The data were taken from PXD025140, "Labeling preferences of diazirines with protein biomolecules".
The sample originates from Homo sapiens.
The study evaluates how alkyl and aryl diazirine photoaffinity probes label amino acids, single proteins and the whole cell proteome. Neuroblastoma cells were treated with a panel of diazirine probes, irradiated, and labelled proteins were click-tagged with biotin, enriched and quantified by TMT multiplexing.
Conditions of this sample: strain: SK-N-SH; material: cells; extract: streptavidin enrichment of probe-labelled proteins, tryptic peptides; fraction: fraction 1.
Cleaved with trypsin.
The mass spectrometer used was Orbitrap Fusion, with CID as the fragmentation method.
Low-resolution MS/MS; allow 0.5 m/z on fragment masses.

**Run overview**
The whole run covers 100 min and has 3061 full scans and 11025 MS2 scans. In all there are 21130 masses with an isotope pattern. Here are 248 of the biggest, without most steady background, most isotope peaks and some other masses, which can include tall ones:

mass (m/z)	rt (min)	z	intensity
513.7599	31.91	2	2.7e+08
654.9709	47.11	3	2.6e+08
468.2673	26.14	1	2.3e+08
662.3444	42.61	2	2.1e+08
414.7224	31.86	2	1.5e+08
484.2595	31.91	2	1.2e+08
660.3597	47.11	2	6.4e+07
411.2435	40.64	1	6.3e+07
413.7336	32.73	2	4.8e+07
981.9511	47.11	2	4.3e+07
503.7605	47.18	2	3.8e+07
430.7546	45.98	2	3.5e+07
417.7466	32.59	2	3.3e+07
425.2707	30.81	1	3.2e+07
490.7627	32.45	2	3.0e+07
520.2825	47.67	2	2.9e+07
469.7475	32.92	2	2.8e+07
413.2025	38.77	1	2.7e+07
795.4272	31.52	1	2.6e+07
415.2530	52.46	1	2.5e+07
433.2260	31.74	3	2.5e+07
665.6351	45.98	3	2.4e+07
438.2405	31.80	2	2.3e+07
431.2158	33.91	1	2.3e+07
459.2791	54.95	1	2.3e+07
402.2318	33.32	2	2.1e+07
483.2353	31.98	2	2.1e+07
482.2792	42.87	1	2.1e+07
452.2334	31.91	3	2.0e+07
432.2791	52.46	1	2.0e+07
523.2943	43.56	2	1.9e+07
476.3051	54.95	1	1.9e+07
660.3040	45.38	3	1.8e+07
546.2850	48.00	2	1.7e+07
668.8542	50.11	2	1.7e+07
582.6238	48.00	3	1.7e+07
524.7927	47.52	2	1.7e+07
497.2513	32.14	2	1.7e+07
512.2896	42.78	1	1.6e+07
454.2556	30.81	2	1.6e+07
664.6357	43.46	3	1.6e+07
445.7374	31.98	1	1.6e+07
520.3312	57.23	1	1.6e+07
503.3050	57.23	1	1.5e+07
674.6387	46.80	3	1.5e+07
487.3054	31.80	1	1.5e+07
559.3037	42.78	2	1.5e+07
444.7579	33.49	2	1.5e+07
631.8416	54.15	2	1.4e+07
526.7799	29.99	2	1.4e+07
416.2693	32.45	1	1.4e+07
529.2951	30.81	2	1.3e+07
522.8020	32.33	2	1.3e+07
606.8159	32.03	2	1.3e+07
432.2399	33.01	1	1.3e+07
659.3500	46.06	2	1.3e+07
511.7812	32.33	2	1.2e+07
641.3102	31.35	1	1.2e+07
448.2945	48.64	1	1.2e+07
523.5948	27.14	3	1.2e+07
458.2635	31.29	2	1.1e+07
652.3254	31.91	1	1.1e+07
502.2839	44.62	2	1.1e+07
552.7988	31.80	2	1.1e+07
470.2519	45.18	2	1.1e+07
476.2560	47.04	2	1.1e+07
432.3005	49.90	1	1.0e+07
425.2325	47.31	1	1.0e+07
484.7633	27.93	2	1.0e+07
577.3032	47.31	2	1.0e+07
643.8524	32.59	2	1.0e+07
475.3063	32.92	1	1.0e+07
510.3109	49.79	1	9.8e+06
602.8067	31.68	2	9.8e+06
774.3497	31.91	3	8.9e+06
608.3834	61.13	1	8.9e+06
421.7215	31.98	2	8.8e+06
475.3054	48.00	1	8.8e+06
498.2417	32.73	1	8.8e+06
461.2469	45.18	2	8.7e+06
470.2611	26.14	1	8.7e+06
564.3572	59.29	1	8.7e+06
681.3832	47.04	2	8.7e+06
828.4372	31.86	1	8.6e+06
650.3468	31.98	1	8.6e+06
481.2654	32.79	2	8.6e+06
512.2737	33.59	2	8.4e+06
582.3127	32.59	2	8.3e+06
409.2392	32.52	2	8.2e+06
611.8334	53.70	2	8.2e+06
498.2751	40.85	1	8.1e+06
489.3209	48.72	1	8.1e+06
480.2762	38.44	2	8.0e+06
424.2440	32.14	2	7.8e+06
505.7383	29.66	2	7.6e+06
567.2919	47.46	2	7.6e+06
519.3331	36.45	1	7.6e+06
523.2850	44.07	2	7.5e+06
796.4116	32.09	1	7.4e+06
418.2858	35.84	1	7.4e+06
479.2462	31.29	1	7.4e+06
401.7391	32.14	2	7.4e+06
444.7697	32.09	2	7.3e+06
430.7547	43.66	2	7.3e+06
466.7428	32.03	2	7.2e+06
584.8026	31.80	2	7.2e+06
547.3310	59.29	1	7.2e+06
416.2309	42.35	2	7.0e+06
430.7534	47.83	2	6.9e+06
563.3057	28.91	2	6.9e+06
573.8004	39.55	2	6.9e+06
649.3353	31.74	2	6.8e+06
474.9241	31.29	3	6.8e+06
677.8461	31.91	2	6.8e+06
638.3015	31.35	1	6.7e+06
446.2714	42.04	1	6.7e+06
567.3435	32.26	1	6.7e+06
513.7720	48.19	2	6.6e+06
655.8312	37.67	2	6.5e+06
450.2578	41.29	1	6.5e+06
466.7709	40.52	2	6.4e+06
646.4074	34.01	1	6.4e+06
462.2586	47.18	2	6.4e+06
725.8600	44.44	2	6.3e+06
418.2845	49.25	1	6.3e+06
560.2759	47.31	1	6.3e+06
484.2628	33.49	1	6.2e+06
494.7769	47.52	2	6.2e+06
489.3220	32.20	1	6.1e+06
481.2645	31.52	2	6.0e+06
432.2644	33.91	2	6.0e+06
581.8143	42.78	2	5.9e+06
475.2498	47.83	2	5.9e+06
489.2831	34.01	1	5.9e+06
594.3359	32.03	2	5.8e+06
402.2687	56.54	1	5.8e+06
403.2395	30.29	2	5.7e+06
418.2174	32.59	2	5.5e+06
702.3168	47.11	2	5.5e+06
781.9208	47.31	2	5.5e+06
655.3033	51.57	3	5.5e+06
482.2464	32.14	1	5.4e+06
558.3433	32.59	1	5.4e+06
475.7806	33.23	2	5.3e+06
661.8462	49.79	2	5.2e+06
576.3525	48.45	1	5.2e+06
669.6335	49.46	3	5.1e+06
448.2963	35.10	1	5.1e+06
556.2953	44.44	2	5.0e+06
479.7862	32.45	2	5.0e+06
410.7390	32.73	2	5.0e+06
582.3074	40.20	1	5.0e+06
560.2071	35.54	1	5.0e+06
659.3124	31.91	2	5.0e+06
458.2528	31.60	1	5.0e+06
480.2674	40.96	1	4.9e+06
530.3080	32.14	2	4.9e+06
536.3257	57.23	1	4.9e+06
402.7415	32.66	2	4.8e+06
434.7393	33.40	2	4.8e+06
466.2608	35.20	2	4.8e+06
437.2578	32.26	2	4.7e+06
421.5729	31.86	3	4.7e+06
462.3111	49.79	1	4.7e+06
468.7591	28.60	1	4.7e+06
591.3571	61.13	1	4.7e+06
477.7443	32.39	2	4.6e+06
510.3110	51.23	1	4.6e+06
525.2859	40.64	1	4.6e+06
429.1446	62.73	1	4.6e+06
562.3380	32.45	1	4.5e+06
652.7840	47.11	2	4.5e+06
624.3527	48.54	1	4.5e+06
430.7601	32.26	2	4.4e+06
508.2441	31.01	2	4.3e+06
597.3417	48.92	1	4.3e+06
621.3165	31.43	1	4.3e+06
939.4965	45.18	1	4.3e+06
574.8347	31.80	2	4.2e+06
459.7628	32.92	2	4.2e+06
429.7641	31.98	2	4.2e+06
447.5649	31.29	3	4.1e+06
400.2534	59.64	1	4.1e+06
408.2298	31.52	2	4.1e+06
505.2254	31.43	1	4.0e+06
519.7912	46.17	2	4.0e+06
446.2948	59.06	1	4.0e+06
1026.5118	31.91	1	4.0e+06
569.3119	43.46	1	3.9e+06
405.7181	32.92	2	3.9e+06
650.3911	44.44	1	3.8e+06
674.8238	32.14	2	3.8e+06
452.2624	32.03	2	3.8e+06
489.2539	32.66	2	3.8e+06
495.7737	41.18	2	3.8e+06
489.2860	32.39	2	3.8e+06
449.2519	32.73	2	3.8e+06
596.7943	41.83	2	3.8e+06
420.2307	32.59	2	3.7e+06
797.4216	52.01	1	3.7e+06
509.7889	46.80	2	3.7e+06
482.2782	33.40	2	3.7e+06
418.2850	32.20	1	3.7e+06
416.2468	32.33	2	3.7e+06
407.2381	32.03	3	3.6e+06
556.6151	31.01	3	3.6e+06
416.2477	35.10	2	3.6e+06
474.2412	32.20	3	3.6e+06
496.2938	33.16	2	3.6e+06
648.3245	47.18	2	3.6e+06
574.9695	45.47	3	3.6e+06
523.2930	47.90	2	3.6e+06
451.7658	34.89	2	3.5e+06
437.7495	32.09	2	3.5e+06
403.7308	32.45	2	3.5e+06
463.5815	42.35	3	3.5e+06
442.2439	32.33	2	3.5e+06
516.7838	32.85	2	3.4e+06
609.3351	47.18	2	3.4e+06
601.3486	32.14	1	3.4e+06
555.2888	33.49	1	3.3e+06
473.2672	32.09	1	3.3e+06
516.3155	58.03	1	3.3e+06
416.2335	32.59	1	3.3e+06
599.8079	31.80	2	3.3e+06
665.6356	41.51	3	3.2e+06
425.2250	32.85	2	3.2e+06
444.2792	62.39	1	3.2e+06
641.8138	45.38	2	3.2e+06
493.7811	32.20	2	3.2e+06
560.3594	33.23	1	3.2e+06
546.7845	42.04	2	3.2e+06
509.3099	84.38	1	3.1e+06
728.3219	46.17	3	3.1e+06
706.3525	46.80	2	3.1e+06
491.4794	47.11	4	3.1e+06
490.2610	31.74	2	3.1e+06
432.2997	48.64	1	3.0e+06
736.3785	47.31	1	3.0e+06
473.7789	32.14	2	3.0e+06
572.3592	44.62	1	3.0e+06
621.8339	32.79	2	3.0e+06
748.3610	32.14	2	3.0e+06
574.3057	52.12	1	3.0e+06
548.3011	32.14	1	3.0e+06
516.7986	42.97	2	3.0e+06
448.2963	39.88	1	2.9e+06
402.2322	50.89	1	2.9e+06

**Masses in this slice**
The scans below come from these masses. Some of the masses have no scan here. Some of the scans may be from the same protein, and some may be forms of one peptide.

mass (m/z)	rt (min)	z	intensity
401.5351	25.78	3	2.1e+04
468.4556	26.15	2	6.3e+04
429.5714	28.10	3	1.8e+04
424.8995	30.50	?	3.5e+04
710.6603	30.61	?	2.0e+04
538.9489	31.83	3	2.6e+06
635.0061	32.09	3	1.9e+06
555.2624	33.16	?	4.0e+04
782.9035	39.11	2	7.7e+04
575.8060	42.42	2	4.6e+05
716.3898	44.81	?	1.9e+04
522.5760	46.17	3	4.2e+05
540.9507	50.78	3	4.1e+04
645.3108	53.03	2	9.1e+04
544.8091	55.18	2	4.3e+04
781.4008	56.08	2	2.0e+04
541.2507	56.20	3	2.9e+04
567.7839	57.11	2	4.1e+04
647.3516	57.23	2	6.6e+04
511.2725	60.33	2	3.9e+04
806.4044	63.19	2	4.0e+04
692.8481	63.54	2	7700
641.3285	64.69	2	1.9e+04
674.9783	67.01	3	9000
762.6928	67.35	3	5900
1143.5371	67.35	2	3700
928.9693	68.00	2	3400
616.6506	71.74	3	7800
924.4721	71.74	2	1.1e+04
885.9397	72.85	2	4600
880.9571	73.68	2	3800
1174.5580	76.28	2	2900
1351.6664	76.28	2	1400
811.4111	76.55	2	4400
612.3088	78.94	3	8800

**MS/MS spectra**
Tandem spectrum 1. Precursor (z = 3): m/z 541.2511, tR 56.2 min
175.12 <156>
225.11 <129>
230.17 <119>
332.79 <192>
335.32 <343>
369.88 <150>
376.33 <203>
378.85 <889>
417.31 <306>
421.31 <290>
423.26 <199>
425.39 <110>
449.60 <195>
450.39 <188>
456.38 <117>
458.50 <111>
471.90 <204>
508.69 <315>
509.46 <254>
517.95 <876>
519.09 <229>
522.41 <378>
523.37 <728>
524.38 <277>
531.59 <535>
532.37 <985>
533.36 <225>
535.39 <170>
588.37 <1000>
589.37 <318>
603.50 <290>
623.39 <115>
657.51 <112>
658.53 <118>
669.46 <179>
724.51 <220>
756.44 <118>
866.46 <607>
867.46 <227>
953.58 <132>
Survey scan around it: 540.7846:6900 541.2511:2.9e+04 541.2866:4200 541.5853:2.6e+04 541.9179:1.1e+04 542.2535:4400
Likeliest peptide: (+229.16)-WGDYDSHDIER [firm, 99%]
Source protein: Pre-mRNA-processing-splicing factor 8 (PRPF8, Q6P2Q9)
Assignments:
| m/z | ion |
|---|---|
| 175.12 | y1 |
| 335.32 | y5 2+ |
| 369.88 | y6-H2O 2+ |
| 378.85 | y6 2+ |
| 417.31 | y3 |
| 517.95 | y8 2+ |
| 532.37 | y4 |
| 533.36 | y4 isotope |
| 535.39 | prec-H2O 3+ |
| 588.37 | b3 |
| 589.37 | b3 isotope |
| 603.50 | b8 2+ |
| 669.46 | y5 |
| 724.51 | b10 2+ |
| 756.44 | y6 |
| 866.46 | b5 |
| 867.46 | b5 isotope |
| 953.58 | b6 |

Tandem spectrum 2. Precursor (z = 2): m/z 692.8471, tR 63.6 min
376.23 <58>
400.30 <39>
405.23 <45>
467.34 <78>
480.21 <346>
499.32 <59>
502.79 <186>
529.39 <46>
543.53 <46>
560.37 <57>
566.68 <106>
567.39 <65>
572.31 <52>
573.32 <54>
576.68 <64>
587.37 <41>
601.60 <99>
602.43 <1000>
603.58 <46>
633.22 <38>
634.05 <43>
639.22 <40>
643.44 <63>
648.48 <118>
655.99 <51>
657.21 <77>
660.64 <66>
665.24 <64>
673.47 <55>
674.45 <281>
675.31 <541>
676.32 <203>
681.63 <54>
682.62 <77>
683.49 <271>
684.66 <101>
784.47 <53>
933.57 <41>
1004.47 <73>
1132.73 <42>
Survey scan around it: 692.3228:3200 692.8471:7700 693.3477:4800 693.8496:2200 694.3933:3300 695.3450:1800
Likeliest peptide: (+229.16)-AVEFQEAQAY [good, 85%]
Source protein: Ras-related protein Rab-5C (RAB5C, P51148)
Assignments:
| m/z | ion |
|---|---|
| 400.30 | b2 |
| 529.39 | b3 |
| 648.48 | a4 |
| 933.57 | b6 |
| 1004.47 | b7 |
| 1132.73 | b8 |

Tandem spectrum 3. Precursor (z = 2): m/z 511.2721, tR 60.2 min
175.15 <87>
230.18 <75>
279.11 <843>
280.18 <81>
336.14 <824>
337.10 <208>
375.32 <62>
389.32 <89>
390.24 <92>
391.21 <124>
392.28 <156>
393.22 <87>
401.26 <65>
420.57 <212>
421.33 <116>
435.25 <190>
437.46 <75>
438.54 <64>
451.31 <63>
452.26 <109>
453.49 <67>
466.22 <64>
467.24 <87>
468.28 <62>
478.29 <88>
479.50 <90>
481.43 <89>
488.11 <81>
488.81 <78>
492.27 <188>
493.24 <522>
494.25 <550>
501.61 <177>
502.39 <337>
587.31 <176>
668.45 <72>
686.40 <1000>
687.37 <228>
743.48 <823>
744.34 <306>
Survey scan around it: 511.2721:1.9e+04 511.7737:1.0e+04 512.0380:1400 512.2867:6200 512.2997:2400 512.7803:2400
Likeliest peptide: (+229.16)-VEEVGPY [good, 85%]
Source protein: Lysosome membrane protein 2 (SCARB2, Q14108)
Assignments:
| m/z | ion |
|---|---|
| 279.11 | y2 |
| 336.14 | y3 |
| 435.25 | y4 |
| 502.39 | prec-H2O 2+ |
| 587.31 | b3 |
| 668.45 | b4-H2O |
| 686.40 | b4 |
| 687.37 | b4 isotope |
| 743.48 | b5 |
| 744.34 | b5 isotope |

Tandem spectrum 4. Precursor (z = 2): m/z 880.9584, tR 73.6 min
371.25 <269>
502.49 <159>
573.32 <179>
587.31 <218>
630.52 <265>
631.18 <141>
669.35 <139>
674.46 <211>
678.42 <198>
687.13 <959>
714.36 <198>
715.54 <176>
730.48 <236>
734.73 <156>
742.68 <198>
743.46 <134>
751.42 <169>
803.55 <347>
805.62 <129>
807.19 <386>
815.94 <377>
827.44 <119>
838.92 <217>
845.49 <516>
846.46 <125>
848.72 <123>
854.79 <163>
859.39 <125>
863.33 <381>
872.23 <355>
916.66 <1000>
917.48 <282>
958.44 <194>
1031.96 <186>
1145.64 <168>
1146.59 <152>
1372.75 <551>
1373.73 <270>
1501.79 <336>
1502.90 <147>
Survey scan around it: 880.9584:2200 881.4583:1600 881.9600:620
Likeliest peptide: (+229.16)-ELTTEIDNNIEQI [firm, 99%]
Source protein: Keratin, type I cytoskeletal 10 (KRT10, P13645) (or a close relative), a common contaminant
Assignments:
| m/z | ion |
|---|---|
| 371.25 | y3-H2O |
| 502.49 | y4 |
| 573.32 | b3 |
| 674.46 | b4 |
| 730.48 | y6 |
| 803.55 | b5 |
| 827.44 | y7-H2O |
| 845.49 | y7 |
| 846.46 | y7 isotope |
| 872.23 | prec-H2O 2+ |
| 916.66 | b6 |
| 917.48 | b6 isotope |
| 958.44 | y8 |
| 1145.64 | b8 |
| 1146.59 | b8 isotope |
| 1372.75 | b10 |
| 1373.73 | b10 isotope |
| 1501.79 | b11 |
| 1502.90 | b11 isotope |

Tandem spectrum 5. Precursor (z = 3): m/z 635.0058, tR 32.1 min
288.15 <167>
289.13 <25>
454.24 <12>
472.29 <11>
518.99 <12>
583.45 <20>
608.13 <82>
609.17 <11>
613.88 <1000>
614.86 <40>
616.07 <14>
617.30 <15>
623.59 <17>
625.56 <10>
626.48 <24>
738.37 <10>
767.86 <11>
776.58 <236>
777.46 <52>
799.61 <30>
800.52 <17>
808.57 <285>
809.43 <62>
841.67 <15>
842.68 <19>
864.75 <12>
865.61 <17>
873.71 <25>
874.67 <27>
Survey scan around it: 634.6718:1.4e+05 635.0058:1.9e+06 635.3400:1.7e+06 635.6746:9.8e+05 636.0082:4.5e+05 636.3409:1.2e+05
Likeliest peptide: K(+229.16)NHEEEM(+15.99)K(+229.16)DLR [fair, 65%]; alternatively (+229.16)-KNHEEEM(+15.99)K(+229.16)DLR [speculative, 25%]
Source protein: Keratin, type I cytoskeletal 10 (KRT10, P13645) (or a close relative), a common contaminant
Assignments (first sequence):
| m/z | ion |
|---|---|
| 288.15 | y2 |
| 583.45 | y7 2+ |
| 799.61 | b9-H2O 2+ |
| 808.57 | b9 2+ |

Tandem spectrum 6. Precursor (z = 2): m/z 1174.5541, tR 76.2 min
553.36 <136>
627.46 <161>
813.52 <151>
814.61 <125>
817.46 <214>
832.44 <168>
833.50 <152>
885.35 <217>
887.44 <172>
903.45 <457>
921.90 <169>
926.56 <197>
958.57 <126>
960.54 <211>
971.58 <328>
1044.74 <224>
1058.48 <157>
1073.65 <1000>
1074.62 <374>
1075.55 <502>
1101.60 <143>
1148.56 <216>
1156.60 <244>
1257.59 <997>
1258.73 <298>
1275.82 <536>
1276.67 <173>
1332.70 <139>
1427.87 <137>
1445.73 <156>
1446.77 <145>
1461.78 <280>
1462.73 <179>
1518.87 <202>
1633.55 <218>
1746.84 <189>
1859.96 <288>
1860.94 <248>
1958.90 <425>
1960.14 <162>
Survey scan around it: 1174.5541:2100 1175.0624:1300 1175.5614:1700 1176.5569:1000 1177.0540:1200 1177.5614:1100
Likeliest peptide: (+229.16)-SVHC(+47.98)QAGDTVGEGDLLVELE [good, 85%]
Source protein: Propionyl-CoA carboxylase alpha chain, mitochondrial (PCCA, P05165)
Assignments:
| m/z | ion |
|---|---|
| 553.36 | b3 |
| 813.52 | y7-NH3 |
| 817.46 | b14 2+ |
| 832.44 | b5 |
| 885.35 | b6-H2O |
| 887.44 | y8 |
| 903.45 | b6 |
| 960.54 | b7 |
| 1044.74 | b18 2+ |
| 1058.48 | b8-NH3 |
| 1073.65 | y10 |
| 1074.62 | y10 isotope |
| 1075.55 | b8 |
| 1148.56 | a9 |
| 1257.59 | b10-H2O |
| 1275.82 | b10 |
| 1276.67 | b10 isotope |
| 1332.70 | b11 |
| 1427.87 | y14-H2O |
| 1445.73 | y14 |
| 1446.77 | y14 isotope |
| 1461.78 | b12 |
| 1462.73 | b12 isotope |
| 1518.87 | b13 |
| 1633.55 | b14 |
| 1746.84 | b15 |
| 1859.96 | b16 |
| 1860.94 | b16 isotope |
| 1958.90 | b17 |

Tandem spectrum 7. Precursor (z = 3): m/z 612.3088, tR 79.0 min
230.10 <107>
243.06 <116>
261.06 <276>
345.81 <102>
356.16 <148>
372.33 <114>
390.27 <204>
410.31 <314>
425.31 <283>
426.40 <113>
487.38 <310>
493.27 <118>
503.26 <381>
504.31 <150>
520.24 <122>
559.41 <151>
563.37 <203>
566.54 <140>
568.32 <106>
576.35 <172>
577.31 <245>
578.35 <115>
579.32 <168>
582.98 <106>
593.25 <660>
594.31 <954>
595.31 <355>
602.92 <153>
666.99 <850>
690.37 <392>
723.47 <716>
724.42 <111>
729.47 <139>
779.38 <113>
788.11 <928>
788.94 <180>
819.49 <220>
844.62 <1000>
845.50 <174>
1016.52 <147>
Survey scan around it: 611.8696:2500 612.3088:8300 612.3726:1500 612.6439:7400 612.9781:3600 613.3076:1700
Likeliest peptide: (+229.16)-DMTLEGDDLILEIE [firm, 99%]
Source protein: Pyruvate carboxylase, mitochondrial (PC, P11498)
Assignments:
| m/z | ion |
|---|---|
| 261.06 | y2 |
| 390.27 | y3 |
| 410.31 | b5 2+ |
| 487.38 | b7-H2O 2+ |
| 503.26 | y4 |
| 504.31 | y4 isotope |
| 559.41 | b3-H2O |
| 577.31 | b3 |
| 578.35 | b3 isotope |
| 666.99 | b10 2+ |
| 690.37 | b4 |
| 723.47 | b11 2+ |
| 729.47 | y6 |
| 788.11 | b12 2+ |
| 819.49 | b5 |
| 844.62 | b13 2+ or y7 |
| 1016.52 | y9 |

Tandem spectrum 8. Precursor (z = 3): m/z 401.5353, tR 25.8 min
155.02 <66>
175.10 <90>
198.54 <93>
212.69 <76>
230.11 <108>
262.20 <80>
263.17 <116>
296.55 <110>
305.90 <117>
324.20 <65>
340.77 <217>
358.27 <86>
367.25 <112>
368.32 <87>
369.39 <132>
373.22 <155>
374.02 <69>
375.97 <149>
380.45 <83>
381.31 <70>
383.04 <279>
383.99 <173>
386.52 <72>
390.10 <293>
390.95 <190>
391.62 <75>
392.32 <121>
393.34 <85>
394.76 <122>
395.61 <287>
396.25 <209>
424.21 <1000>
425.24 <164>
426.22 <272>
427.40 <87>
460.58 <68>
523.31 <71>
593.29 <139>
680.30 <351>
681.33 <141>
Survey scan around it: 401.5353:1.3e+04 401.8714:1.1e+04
Likeliest peptide: (+229.16)-GHVSDSESR [firm, 98%]
Source protein: Junctional cadherin 5-associated protein (JCAD, Q9P266)
Assignments:
| m/z | ion |
|---|---|
| 175.10 | y1 |
| 212.69 | b2 2+ |
| 305.90 | b4 2+ |
| 340.77 | y6 2+ |
| 390.10 | y7 2+ |
| 395.61 | prec-H2O 3+ |
| 396.25 | a2 |
| 424.21 | b2 |
| 425.24 | b2 isotope |
| 523.31 | b3 |
| 593.29 | y5 |
| 680.30 | y6 |
| 681.33 | y6 isotope |

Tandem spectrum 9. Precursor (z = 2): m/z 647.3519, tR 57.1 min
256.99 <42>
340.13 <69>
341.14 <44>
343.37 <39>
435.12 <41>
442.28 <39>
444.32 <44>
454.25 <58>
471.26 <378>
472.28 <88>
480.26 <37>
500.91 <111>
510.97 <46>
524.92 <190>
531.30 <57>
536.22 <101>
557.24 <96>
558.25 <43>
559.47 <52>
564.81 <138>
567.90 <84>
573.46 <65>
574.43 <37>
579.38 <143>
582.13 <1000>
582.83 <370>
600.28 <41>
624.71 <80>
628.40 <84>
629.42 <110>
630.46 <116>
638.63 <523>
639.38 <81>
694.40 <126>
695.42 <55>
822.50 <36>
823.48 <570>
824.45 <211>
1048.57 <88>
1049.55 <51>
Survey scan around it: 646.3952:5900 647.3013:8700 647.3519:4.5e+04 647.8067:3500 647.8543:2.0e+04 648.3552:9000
Likeliest peptide: (+229.16)-HLVDEPQNL [firm, 99%]
Source protein: Albumin (ALB, P02769, Bos taurus), a common contaminant
Assignments:
| m/z | ion |
|---|---|
| 454.25 | y4-NH3 |
| 471.26 | y4 |
| 472.28 | y4 isotope |
| 480.26 | b2 |
| 524.92 | b7 2+ |
| 579.38 | b3 |
| 582.13 | b8 2+ |
| 600.28 | y5 |
| 638.63 | prec-H2O 2+ |
| 694.40 | b4 |
| 695.42 | b4 isotope |
| 823.48 | b5 |
| 824.45 | b5 isotope |
| 1048.57 | b7 |
| 1049.55 | b7 isotope |

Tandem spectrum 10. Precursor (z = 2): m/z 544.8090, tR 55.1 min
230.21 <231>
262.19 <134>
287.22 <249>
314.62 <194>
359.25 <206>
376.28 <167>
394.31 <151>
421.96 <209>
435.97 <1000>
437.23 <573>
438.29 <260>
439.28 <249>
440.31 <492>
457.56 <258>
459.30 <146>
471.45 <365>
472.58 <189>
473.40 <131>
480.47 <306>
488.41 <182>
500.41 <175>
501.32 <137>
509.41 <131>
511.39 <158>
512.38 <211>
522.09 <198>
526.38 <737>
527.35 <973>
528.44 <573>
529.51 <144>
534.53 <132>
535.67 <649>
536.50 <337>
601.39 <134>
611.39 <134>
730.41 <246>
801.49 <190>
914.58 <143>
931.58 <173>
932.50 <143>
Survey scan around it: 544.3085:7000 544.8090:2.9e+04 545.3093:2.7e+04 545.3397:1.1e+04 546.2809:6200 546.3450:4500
Likeliest peptide: (+229.16)-ELEEALR [fair, 70%]; alternatively (+229.16)-LEEEALR [speculative, 15%]; alternatively (+229.16)-ELEEAIR [speculative, 5%]; alternatively (+229.16)-EIEEALR [speculative, 5%]
Source protein: ELKS/Rab6-interacting/CAST family member 1 (ERC1, Q8IUD2) (or a close relative), if the peptide is right
Assignments (first sequence):
| m/z | ion |
|---|---|
| 359.25 | b1 or y3 |
| 488.41 | y4 |
| 535.67 | prec-H2O 2+ |
| 601.39 | b3 |
| 730.41 | y6 or b4 |
| 801.49 | b5 |
| 914.58 | b6 |

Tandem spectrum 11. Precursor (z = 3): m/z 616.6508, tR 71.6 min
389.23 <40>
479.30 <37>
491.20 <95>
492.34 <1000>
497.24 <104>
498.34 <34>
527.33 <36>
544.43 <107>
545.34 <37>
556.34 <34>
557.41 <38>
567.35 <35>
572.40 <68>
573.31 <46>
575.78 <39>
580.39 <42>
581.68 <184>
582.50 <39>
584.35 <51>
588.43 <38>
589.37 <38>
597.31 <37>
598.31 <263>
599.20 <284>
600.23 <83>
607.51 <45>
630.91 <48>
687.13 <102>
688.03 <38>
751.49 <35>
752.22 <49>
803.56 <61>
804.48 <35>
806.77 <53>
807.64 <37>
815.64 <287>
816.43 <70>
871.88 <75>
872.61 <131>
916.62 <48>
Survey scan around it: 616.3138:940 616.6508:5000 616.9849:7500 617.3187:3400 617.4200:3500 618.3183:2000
Likeliest peptide: (+229.16)-ELTTEIDNNIEQIS [good, 90%]
Source protein: Keratin, type I cytoskeletal 10 (KRT10, P13645) (or a close relative), a common contaminant
Assignments:
| m/z | ion |
|---|---|
| 572.40 | y5-NH3 |
| 687.13 | b10 2+ |
| 751.49 | b11 2+ |
| 803.56 | b5 |
| 804.48 | b5 isotope |
| 815.64 | b12 2+ |
| 916.62 | b6 |

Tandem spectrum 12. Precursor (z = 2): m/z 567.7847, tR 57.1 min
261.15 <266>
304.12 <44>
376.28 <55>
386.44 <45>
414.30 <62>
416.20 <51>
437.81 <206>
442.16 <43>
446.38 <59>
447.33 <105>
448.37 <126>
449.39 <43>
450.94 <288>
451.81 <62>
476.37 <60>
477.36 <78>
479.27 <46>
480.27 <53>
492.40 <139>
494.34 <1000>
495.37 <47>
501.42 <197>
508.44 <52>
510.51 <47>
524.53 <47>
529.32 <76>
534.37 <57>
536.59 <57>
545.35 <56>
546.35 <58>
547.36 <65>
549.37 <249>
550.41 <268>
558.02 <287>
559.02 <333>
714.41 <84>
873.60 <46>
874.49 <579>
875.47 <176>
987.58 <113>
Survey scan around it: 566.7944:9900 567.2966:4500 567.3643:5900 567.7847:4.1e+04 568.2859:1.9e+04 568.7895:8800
Likeliest peptide: (+229.16)-IADC(+57.02)GQLE [firm, 99%]
Source protein: Peptidyl-prolyl cis-trans isomerase A (PPIA, P62937)
Assignments:
| m/z | ion |
|---|---|
| 261.15 | y2 |
| 386.44 | a2 |
| 414.30 | b2 |
| 446.38 | y4 |
| 501.42 | a3 |
| 529.32 | b3 |
| 559.02 | prec-H2O 2+ |
| 874.49 | b6 |
| 875.47 | b6 isotope |
| 987.58 | b7 |

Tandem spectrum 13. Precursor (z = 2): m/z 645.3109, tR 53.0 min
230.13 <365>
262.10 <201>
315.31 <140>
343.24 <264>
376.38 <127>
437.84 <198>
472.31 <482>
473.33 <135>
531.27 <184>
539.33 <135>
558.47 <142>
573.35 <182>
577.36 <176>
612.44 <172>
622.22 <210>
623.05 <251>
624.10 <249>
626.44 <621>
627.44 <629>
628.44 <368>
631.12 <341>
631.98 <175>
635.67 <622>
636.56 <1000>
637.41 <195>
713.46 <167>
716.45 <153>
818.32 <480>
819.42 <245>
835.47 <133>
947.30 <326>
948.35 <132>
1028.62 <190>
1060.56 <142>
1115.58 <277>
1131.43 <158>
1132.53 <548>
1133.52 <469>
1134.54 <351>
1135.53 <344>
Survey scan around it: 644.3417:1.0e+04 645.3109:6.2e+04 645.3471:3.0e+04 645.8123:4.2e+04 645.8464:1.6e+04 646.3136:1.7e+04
Likeliest peptide: (+229.16)-PQEEGEESR [good, 95%]
Source protein: Nestin (NES, P48681)
Assignments:
| m/z | ion |
|---|---|
| 262.10 | y2 |
| 577.36 | y5 |
| 636.56 | prec-H2O 2+ |
| 713.46 | b4 |
| 835.47 | y7 |
| 1028.62 | b7 |
| 1115.58 | b8 |

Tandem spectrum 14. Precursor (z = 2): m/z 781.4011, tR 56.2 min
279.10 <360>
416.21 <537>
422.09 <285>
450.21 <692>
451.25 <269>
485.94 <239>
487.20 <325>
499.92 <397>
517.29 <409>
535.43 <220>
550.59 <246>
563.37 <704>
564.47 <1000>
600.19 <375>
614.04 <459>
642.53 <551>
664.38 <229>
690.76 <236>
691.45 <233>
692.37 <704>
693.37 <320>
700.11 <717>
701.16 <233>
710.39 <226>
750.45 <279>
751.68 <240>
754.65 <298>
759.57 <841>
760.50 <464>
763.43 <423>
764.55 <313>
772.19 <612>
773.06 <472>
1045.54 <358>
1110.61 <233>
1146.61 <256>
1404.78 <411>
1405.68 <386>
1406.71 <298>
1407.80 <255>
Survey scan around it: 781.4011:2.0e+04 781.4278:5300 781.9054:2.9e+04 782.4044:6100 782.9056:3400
Likeliest peptide: (+229.16)-GETPRVEEVGPY [firm, 98%]
Source protein: Lysosome membrane protein 2 (SCARB2, Q14108)
Assignments:
| m/z | ion |
|---|---|
| 279.10 | y2 |
| 416.21 | b2 |
| 499.92 | b7 2+ |
| 517.29 | b3 |
| 564.47 | b8 2+ or y5 |
| 614.04 | b9 2+ |
| 642.53 | b10 2+ |
| 772.19 | prec-H2O 2+ |
| 1045.54 | y9 |
| 1110.61 | b8-NH3 |
| 1146.61 | y10 |

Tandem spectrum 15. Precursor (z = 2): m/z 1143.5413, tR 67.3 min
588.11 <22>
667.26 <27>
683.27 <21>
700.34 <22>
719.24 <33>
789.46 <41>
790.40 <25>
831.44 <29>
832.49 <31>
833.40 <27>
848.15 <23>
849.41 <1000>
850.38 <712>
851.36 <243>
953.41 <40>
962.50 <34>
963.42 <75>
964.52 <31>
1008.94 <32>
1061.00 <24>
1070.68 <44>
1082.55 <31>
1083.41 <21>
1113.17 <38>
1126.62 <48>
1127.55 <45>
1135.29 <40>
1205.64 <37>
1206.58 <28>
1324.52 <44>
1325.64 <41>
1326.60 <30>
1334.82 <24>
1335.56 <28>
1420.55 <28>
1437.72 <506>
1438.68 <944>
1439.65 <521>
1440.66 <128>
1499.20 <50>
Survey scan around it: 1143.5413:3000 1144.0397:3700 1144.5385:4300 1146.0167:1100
Likeliest peptide: (+229.16)-SGNSDVYENEIPGGQYTNL [fair, 70%]
Source protein: Pyruvate carboxylase, mitochondrial (PC, P11498), if the peptide is right
Assignments:
| m/z | ion |
|---|---|
| 789.46 | b6 |
| 790.40 | b6 isotope |
| 831.44 | y8-H2O |
| 832.49 | y8-NH3 |
| 849.41 | y8 |
| 962.50 | y9 |
| 1205.64 | y11 |
| 1206.58 | y11 isotope |
| 1324.52 | b10 |
| 1325.64 | b10 isotope |
| 1437.72 | b11 |

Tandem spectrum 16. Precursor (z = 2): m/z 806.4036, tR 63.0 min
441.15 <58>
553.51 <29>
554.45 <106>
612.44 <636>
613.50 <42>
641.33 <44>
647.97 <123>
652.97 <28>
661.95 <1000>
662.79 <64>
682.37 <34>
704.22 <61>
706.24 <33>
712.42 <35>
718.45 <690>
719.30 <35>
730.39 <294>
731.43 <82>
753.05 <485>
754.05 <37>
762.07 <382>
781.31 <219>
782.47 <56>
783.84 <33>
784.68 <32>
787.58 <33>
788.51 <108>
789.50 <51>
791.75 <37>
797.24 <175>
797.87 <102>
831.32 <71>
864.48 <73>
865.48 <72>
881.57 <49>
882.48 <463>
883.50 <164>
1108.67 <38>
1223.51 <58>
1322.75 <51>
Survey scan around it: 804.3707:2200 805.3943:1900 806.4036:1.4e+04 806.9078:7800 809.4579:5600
Likeliest peptide: (+229.16)-HGEEVTPEDVLSA [firm, 99%]
Source protein: Pyruvate carboxylase, mitochondrial (PC, P11498)
Assignments:
| m/z | ion |
|---|---|
| 553.51 | b3 |
| 612.44 | b9 2+ |
| 661.95 | b10 2+ |
| 682.37 | b4 |
| 712.42 | y7-H2O |
| 718.45 | b11 2+ |
| 730.39 | y7 |
| 731.43 | y7 isotope |
| 762.07 | b12 2+ |
| 781.31 | b5 |
| 782.47 | b5 isotope |
| 797.24 | prec-H2O 2+ |
| 831.32 | y8 |
| 864.48 | b6-H2O |
| 882.48 | b6 |
| 883.50 | b6 isotope |
| 1108.67 | b8 |
| 1223.51 | b9 |
| 1322.75 | b10 |

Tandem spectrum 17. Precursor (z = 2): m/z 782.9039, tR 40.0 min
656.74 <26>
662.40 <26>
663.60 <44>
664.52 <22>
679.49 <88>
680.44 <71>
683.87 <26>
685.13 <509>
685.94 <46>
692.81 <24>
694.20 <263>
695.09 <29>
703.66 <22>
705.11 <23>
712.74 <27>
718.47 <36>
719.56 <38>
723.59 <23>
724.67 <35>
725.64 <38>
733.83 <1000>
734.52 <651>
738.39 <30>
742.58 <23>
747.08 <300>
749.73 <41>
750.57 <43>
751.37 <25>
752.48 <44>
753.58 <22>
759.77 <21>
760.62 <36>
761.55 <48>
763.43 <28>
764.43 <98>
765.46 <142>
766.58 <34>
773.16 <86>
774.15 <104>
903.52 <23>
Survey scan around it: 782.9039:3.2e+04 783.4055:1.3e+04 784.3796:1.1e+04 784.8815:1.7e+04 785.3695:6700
Likeliest peptide: no reliable match

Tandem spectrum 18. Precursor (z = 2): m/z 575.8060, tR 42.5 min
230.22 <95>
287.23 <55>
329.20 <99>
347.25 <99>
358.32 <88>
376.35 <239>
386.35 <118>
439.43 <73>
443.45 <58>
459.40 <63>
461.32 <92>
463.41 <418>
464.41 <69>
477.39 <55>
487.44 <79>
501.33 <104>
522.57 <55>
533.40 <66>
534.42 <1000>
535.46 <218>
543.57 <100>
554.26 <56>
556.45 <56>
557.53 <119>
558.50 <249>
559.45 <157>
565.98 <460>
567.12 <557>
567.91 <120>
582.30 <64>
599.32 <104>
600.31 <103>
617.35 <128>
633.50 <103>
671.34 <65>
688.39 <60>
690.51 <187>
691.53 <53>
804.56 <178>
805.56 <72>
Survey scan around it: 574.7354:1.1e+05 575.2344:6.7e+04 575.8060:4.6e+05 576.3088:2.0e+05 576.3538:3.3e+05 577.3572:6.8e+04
Likeliest peptide: C(+57.02)SVNGVASK(+229.16) [firm, 99%]
Source protein: Methylcrotonoyl-CoA carboxylase subunit alpha, mitochondrial (MCCC1, Q96RQ3)
Assignments:
| m/z | ion |
|---|---|
| 230.22 | b2-H2O |
| 329.20 | b3-H2O |
| 347.25 | b3 |
| 358.32 | y1-H2O |
| 376.35 | y1 |
| 461.32 | b4 |
| 463.41 | y2 |
| 464.41 | y2 isotope |
| 501.33 | b5-NH3 |
| 534.42 | y3 |
| 535.46 | y3 isotope |
| 567.12 | prec-H2O 2+ |
| 599.32 | b6-H2O |
| 617.35 | b6 |
| 633.50 | y4 |
| 671.34 | b7-NH3 |
| 688.39 | b7 |
| 690.51 | y5 |
| 691.53 | y5 isotope |
| 804.56 | y6 |
| 805.56 | y6 isotope |

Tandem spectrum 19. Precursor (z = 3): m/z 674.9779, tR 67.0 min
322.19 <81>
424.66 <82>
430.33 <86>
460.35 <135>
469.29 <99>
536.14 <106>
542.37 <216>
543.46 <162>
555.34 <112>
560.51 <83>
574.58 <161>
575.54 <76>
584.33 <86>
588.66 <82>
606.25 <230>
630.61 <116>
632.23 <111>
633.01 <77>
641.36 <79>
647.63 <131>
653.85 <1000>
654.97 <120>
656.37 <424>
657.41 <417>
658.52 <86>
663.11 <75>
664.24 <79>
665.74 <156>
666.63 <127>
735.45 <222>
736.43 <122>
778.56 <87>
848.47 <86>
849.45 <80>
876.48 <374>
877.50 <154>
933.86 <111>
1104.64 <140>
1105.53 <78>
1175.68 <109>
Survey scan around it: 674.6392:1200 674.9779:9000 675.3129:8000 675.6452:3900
Likeliest peptide: (+229.16)-EGSEEDLDALEHM(+15.99)FR [firm, 99%]
Source protein: Caspase-14 (CASP14, P31944), a common contaminant
Assignments:
| m/z | ion |
|---|---|
| 322.19 | y2 |
| 460.35 | y7 2+ |
| 469.29 | y3 |
| 574.58 | y9 2+ |
| 588.66 | b9 2+ |
| 606.25 | y4 |
| 632.23 | y10 2+ or b4 |
| 735.45 | y5 |
| 736.43 | y5 isotope |
| 848.47 | y6 |
| 876.48 | b6 |
| 877.50 | b6 isotope |
| 1104.64 | b8 |
| 1105.53 | b8 isotope |
| 1175.68 | b9 |

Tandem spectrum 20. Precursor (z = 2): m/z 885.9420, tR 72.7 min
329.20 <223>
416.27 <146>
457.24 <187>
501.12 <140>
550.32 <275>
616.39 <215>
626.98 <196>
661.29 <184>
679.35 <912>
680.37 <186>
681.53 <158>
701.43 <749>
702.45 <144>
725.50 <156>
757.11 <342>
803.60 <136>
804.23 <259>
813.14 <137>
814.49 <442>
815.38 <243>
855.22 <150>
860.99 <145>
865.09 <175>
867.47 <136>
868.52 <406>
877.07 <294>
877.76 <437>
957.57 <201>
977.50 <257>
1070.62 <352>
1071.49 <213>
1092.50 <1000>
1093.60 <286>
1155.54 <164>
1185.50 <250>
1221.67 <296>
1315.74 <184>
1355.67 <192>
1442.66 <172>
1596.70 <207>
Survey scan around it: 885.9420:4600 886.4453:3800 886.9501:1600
Likeliest peptide: (+229.16)-VQEDIYDEFVER [firm, 99%]
Source protein: Aldehyde dehydrogenase, mitochondrial (ALDH2, P05091)
Assignments:
| m/z | ion |
|---|---|
| 329.20 | b1 |
| 457.24 | b2 |
| 550.32 | y4 |
| 661.29 | y5-H2O |
| 679.35 | y5 |
| 680.37 | y5 isotope |
| 701.43 | b4 |
| 702.45 | b4 isotope |
| 814.49 | b5 |
| 815.38 | b5 isotope |
| 877.07 | prec-H2O 2+ |
| 877.76 | prec-NH3 2+ |
| 957.57 | y7 |
| 977.50 | b6 |
| 1070.62 | y8 |
| 1071.49 | y8 isotope |
| 1092.50 | b7 |
| 1093.60 | b7 isotope |
| 1185.50 | y9 |
| 1221.67 | b8 |
| 1442.66 | y11 |
| 1596.70 | b11 |

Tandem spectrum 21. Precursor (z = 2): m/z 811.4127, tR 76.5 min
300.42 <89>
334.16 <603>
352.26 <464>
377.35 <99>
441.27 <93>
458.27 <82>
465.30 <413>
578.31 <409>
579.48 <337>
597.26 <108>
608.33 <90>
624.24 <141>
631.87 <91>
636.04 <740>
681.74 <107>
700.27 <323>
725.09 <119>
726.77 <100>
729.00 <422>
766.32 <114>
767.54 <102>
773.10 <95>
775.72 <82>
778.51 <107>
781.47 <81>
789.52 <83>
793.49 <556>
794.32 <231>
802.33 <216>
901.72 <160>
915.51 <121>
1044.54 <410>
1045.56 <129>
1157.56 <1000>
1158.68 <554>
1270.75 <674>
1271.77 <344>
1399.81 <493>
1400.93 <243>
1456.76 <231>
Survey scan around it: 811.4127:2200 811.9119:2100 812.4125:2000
Likeliest peptide: (+229.16)-TLNDELEIIEGM(+15.99) [firm, 99%]
Source protein: 60 kDa heat shock protein, mitochondrial (HSPD1, P10809)
Assignments:
| m/z | ion |
|---|---|
| 334.16 | y3-H2O |
| 352.26 | y3 |
| 465.30 | y4 |
| 578.31 | y5 |
| 915.51 | b6 |
| 1044.54 | b7 |
| 1045.56 | b7 isotope |
| 1157.56 | b8 |
| 1158.68 | b8 isotope |
| 1270.75 | b9 |
| 1271.77 | b9 isotope |
| 1399.81 | b10 |
| 1400.93 | b10 isotope |
| 1456.76 | b11 |

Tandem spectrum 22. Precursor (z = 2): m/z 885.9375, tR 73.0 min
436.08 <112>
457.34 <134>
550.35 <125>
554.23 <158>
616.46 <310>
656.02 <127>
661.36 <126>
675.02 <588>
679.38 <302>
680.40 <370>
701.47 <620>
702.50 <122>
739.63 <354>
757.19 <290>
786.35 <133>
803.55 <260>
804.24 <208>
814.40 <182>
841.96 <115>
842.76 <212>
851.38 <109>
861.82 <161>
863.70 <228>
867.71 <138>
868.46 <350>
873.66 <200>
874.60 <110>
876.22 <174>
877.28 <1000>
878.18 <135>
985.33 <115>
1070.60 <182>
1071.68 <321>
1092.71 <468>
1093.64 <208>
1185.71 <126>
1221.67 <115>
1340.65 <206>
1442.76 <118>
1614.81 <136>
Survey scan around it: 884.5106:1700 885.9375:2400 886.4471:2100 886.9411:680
Same precursor as scan 20 and at about the same time. Shared peaks include that scan's b5, b7, b8, y4, y5, y8, y9 and y11.
Likeliest peptide: (+229.16)-VQEDIYDEFVER [firm, 99%]
Source protein: Aldehyde dehydrogenase, mitochondrial (ALDH2, P05091)
Assignments:
| m/z | ion |
|---|---|
| 457.34 | b2 |
| 550.35 | y4 |
| 661.36 | y5-H2O |
| 679.38 | y5 |
| 701.47 | b4 |
| 702.50 | b4 isotope |
| 814.40 | b5 |
| 877.28 | prec-H2O 2+ |
| 1070.60 | y8 |
| 1092.71 | b7 |
| 1093.64 | b7 isotope |
| 1185.71 | y9 |
| 1221.67 | b8 |
| 1442.76 | y11 |

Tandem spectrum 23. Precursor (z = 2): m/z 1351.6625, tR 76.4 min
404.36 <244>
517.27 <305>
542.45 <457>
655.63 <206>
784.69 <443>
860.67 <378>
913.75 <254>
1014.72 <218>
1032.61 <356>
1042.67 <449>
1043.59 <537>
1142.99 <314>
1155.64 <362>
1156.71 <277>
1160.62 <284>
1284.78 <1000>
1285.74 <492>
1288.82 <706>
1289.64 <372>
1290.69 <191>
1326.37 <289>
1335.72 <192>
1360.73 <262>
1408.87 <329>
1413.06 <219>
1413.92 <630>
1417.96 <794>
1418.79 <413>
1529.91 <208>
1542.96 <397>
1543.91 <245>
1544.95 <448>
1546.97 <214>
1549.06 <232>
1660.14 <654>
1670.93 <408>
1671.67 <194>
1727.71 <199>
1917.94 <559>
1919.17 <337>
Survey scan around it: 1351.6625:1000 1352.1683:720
Likeliest peptide: (+229.16)-IAQLEEELEEEQGN(+0.98)TELINDR [fair, 80%]; alternatively (+229.16)-IAQLEEELEEEQGNTELIN(+0.98)DR [speculative, 5%]
Source protein: Myosin-9 (MYH9, P35579)
Assignments (first sequence):
| m/z | ion |
|---|---|
| 404.36 | y3 |
| 517.27 | y4 |
| 542.45 | b3 |
| 655.63 | b4 |
| 784.69 | b5 |
| 860.67 | y7 |
| 913.75 | b6 |
| 1014.72 | a7 or y9-H2O |
| 1032.61 | y9 |
| 1042.67 | b7 |
| 1155.64 | b8 |
| 1156.71 | b8 isotope |
| 1160.62 | y10 |
| 1284.78 | b9 |
| 1285.74 | b9 isotope |
| 1413.92 | b10 |
| 1418.79 | y12 |
| 1529.91 | y13-H2O |
| 1542.96 | b11 |
| 1543.91 | b11 isotope |
| 1670.93 | b12 |
| 1727.71 | b13 |

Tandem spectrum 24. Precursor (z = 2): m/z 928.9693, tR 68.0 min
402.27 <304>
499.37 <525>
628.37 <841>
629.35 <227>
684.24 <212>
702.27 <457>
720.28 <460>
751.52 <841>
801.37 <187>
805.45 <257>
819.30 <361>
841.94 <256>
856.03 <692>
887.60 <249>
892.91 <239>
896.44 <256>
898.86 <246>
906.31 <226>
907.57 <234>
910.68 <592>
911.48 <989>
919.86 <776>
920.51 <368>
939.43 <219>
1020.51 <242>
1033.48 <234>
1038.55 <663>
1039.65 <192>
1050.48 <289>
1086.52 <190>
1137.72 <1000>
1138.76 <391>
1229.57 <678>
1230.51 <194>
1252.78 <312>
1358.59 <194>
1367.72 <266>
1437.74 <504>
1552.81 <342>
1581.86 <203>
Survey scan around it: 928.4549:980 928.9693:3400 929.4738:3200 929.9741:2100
Likeliest peptide: (+229.16)-GLVEPVDVVDNADGTQ [firm, 99%]
Source protein: Filamin-A (FLNA, P21333)
Assignments:
| m/z | ion |
|---|---|
| 499.37 | b3 |
| 628.37 | b4 |
| 629.35 | b4 isotope |
| 702.27 | y7-H2O |
| 720.28 | y7 |
| 801.37 | y8-H2O |
| 819.30 | y8 |
| 919.86 | prec-H2O 2+ |
| 939.43 | b7 |
| 1020.51 | b8-H2O |
| 1033.48 | y10 |
| 1038.55 | b8 |
| 1039.65 | b8 isotope |
| 1137.72 | b9 |
| 1138.76 | b9 isotope |
| 1229.57 | y12 |
| 1230.51 | y12 isotope |
| 1252.78 | b10 |
| 1358.59 | y13 |
| 1437.74 | b12 |
| 1552.81 | b13 |
| 1581.86 | a14 |

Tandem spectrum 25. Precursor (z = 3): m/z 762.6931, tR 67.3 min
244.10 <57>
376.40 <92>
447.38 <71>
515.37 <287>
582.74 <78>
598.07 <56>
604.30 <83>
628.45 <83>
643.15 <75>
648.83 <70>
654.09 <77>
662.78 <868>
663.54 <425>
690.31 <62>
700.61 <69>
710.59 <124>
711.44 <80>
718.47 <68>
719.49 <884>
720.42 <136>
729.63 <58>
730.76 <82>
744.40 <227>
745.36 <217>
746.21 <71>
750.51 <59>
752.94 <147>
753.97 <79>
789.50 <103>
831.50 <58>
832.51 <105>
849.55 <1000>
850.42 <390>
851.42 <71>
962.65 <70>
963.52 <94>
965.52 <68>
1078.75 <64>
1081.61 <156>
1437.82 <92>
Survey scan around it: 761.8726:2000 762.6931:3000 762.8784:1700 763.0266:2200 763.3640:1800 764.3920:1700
Likeliest peptide: (+229.16)-SGNSDVYENEIPGGQYTNL [good, 90%]
Source protein: Pyruvate carboxylase, mitochondrial (PC, P11498)
Assignments:
| m/z | ion |
|---|---|
| 654.09 | b10-H2O 2+ |
| 662.78 | b10 2+ |
| 690.31 | b5 |
| 710.59 | b11-H2O 2+ |
| 719.49 | b11 2+ |
| 789.50 | b6 |
| 831.50 | y8-H2O |
| 832.51 | y8-NH3 |
| 849.55 | y8 |
| 850.42 | y8 isotope |
| 962.65 | y9 |
| 1081.61 | b8 |
| 1437.82 | b11 |

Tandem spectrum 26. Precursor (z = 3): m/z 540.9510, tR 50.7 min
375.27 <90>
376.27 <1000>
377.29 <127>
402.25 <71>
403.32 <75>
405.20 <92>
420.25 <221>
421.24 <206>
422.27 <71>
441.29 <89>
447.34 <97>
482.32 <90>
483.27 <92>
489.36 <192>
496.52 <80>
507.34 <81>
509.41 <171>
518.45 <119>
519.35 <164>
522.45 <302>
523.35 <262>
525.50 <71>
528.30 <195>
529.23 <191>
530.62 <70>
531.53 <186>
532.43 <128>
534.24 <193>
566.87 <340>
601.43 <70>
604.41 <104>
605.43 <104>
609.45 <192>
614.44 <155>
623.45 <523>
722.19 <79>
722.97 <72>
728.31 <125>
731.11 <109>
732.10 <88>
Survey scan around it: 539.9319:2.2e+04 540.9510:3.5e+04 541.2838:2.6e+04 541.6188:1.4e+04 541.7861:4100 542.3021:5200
Likeliest peptide: TNHIYVSSDDIK(+229.16) [firm, 98%]
Source protein: Pre-mRNA-processing-splicing factor 8 (PRPF8, Q6P2Q9)
Assignments:
| m/z | ion |
|---|---|
| 376.27 | y1 |
| 377.29 | y1 isotope |
| 447.34 | y6 2+ |
| 489.36 | y2 |
| 509.41 | b9 2+ |
| 566.87 | b10 2+ |
| 604.41 | y3 |
| 623.45 | b11 2+ |
| 728.31 | b6 |

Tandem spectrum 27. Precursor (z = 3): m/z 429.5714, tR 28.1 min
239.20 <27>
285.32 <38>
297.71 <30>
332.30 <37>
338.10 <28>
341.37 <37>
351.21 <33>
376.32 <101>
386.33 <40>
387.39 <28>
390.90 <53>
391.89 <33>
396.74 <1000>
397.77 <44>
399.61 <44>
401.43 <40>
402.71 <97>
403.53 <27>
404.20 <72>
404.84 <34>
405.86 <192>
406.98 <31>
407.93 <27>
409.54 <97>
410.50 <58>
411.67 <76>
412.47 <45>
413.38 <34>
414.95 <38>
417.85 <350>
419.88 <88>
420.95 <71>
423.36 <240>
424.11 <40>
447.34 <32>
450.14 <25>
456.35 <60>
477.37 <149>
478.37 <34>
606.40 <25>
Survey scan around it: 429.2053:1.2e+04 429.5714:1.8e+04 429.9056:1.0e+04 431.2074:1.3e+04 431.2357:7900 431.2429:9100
Likeliest peptide: (+229.16)-STSTSSMK(+229.16) [firm, 98%]
Source protein: Microtubule-associated protein 4 (MAP4, P27816)
Assignments:
| m/z | ion |
|---|---|
| 376.32 | y1 |
| 477.37 | a3 or y7-NH3 2+ |
| 606.40 | b4 |

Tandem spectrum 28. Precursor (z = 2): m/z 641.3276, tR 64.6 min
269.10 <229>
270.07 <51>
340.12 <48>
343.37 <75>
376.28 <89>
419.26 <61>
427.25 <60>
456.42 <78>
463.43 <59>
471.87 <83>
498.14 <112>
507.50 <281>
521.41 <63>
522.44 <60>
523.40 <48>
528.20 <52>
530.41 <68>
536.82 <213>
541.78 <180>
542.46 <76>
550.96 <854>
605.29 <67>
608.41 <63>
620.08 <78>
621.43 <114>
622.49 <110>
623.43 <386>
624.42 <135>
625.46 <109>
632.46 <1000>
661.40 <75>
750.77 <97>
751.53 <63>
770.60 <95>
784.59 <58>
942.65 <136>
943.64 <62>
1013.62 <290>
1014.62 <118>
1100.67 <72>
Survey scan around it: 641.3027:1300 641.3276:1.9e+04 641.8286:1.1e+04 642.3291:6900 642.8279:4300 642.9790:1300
Likeliest peptide: (+229.16)-ILGQEGDASY [firm, 99%]
Source protein: Interleukin enhancer-binding factor 2 (ILF2, Q12905)
Assignments:
| m/z | ion |
|---|---|
| 269.10 | y2 |
| 340.12 | y3 |
| 343.37 | b1 |
| 456.42 | b2 |
| 623.43 | b4-H2O |
| 632.46 | prec-H2O 2+ |
| 770.60 | b5 |
| 942.65 | b7 |
| 943.64 | b7 isotope |
| 1013.62 | b8 |
| 1014.62 | b8 isotope |
| 1100.67 | b9 |

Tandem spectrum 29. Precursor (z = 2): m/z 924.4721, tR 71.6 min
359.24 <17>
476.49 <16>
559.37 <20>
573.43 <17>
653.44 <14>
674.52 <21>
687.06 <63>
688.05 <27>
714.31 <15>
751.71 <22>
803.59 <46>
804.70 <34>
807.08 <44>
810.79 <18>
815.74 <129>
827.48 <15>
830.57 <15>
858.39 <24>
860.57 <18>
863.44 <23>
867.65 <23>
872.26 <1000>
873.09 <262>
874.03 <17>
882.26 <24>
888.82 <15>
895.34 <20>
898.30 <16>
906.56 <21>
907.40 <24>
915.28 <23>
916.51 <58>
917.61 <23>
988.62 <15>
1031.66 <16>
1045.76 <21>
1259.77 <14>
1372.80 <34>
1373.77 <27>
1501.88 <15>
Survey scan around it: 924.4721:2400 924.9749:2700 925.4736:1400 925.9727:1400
Same neutral mass as scan 11, in a different charge state and at about the same time. The peaks in common include scan 11's b5, b6 and b12 2+.
Likeliest peptide: (+229.16)-ELTTEIDNNIEQIS [good, 90%]
Source protein: Keratin, type I cytoskeletal 10 (KRT10, P13645) (or a close relative), a common contaminant
Assignments:
| m/z | ion |
|---|---|
| 573.43 | b3 |
| 674.52 | b4 |
| 803.59 | b5 |
| 815.74 | b12 2+ |
| 916.51 | b6 |
| 917.61 | b6 isotope |
| 1031.66 | b7 |
| 1045.76 | y9 |
| 1259.77 | b9 |
| 1372.80 | b10 |
| 1373.77 | b10 isotope |
| 1501.88 | b11 |

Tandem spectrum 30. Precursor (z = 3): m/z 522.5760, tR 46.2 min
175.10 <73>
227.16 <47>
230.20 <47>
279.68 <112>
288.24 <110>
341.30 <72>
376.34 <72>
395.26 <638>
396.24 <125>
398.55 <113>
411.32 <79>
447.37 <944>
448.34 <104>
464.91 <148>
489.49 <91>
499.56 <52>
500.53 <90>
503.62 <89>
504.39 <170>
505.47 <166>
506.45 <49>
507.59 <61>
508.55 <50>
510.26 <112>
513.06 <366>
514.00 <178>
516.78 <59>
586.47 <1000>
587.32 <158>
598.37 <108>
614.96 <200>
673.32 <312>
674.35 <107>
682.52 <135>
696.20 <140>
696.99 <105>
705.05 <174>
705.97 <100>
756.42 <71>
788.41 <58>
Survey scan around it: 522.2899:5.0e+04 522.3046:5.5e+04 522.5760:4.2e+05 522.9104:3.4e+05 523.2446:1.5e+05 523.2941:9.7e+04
Likeliest peptide: (+229.16)-GRDGYDYDGYR [firm, 99%]
Source protein: Serine/arginine-rich splicing factor 1 (SRSF1, Q07955)
Assignments:
| m/z | ion |
|---|---|
| 175.10 | y1 |
| 279.68 | b3 2+ |
| 395.26 | y3 |
| 396.24 | y3 isotope |
| 447.37 | b6 2+ |
| 510.26 | y4 |
| 516.78 | prec-H2O 3+ |
| 586.47 | b8 2+ |
| 598.37 | b4-NH3 |
| 614.96 | b9 2+ |
| 673.32 | y5 |
| 674.35 | y5 isotope |
| 696.20 | b10 2+ |
| 788.41 | y6 |

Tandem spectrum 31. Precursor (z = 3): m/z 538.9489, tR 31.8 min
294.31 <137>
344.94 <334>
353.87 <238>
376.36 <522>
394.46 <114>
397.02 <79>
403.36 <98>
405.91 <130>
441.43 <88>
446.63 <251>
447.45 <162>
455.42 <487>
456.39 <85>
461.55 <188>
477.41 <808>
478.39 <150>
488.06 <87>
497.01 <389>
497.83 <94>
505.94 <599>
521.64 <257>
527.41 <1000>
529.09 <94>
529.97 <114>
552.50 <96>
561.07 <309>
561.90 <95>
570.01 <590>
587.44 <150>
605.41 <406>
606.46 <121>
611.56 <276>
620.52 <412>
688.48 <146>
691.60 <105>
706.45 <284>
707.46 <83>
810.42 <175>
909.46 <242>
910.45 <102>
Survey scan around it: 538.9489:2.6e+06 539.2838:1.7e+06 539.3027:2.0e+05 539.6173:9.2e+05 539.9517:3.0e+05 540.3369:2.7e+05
Likeliest peptide: SQHSGNAQVTQTK(+229.16) [firm, 99%]
Source protein: ATP-dependent RNA helicase DDX1 (DDX1, Q92499)
Assignments:
| m/z | ion |
|---|---|
| 353.87 | y4 2+ |
| 376.36 | y1 |
| 397.02 | b8-H2O 2+ |
| 403.36 | y5 2+ |
| 405.91 | b8 2+ |
| 455.42 | b9 2+ |
| 477.41 | y2 |
| 478.39 | y2 isotope |
| 505.94 | b10 2+ |
| 570.01 | b11 2+ |
| 587.44 | y3-H2O |
| 605.41 | y3 |
| 606.46 | y3 isotope |
| 611.56 | b12-H2O 2+ |
| 620.52 | b12 2+ |
| 688.48 | y4-H2O |
| 691.60 | y11-H2O 2+ |
| 706.45 | y4 |
| 707.46 | y4 isotope |
| 810.42 | b8 |
| 909.46 | b9 |
| 910.45 | b9 isotope |

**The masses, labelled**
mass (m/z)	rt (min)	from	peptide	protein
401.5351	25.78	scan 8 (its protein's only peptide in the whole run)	(+229.16)-GHVSDSESR	JCAD (rests on one peptide)
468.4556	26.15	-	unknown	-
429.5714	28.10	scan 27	(+229.16)-STSTSSMK(+229.16)	MAP4
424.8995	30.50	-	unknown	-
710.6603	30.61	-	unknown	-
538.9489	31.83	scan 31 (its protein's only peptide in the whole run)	SQHSGNAQVTQTK(+229.16)	DDX1 (rests on one peptide)
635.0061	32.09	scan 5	K(+229.16)NHEEEM(+15.99)K(+229.16)DLR (site uncertain)	KRT10 (or a close relative), a contaminant
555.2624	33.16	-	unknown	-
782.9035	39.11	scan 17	unknown	-
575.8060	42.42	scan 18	C(+57.02)SVNGVASK(+229.16)	MCCC1
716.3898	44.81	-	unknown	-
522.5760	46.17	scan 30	(+229.16)-GRDGYDYDGYR	SRSF1
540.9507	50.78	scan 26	TNHIYVSSDDIK(+229.16)	PRPF8
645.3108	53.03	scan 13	(+229.16)-PQEEGEESR	NES
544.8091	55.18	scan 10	(+229.16)-ELEEALR (uncertain)	ERC1 (or a close relative), if the peptide is right
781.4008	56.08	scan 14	(+229.16)-GETPRVEEVGPY	SCARB2
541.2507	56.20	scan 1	(+229.16)-WGDYDSHDIER	PRPF8
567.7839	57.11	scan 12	(+229.16)-IADC(+57.02)GQLE	PPIA
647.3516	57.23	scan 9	(+229.16)-HLVDEPQNL	ALB of Bos taurus, a contaminant
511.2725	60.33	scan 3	(+229.16)-VEEVGPY	SCARB2
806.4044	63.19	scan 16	(+229.16)-HGEEVTPEDVLSA	PC
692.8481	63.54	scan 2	(+229.16)-AVEFQEAQAY	RAB5C
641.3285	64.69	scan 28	(+229.16)-ILGQEGDASY	ILF2
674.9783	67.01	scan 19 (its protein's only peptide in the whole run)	(+229.16)-EGSEEDLDALEHM(+15.99)FR	CASP14, a contaminant (rests on one peptide)
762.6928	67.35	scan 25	(+229.16)-SGNSDVYENEIPGGQYTNL	PC
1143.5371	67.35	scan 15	(+229.16)-SGNSDVYENEIPGGQYTNL (uncertain)	PC, if the peptide is right
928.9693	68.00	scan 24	(+229.16)-GLVEPVDVVDNADGTQ	FLNA
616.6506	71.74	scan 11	(+229.16)-ELTTEIDNNIEQIS	KRT10 (or a close relative), a contaminant
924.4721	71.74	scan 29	(+229.16)-ELTTEIDNNIEQIS	KRT10 (or a close relative), a contaminant
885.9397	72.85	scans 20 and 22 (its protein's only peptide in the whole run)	(+229.16)-VQEDIYDEFVER	ALDH2 (rests on one peptide)
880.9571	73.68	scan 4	(+229.16)-ELTTEIDNNIEQI	KRT10 (or a close relative), a contaminant
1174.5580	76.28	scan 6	(+229.16)-SVHC(+47.98)QAGDTVGEGDLLVELE	PCCA
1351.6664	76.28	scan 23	(+229.16)-IAQLEEELEEEQGN(+0.98)TELINDR (site uncertain)	MYH9
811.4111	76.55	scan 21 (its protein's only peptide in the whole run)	(+229.16)-TLNDELEIIEGM(+15.99)	HSPD1 (rests on one peptide)
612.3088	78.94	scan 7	(+229.16)-DMTLEGDDLILEIE	PC

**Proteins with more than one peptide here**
- Scans 1 and 26: 2 peptides of Pre-mRNA-processing-splicing factor 8 (PRPF8, Q6P2Q9). These scans cover residues 1668-1678 and 2087-2098 of its 2335 residues.
- Scans 3 and 14: 2 peptides of Lysosome membrane protein 2 (SCARB2, Q14108). These scans cover residues 78-89 of its 478 residues.
- Scans 4, 5, 11 and 29: 3 peptides of Keratin, type I cytoskeletal 10 (KRT10, P13645), a common contaminant. These scans cover residues 285-295 and 346-359 of its 584 residues.
- Scans 7, 16 and 25: 3 peptides of Pyruvate carboxylase, mitochondrial (PC, P11498). These scans cover residues 856-874, 998-1010 and 1165-1178 of its 1178 residues. Scan 15 may belong here too.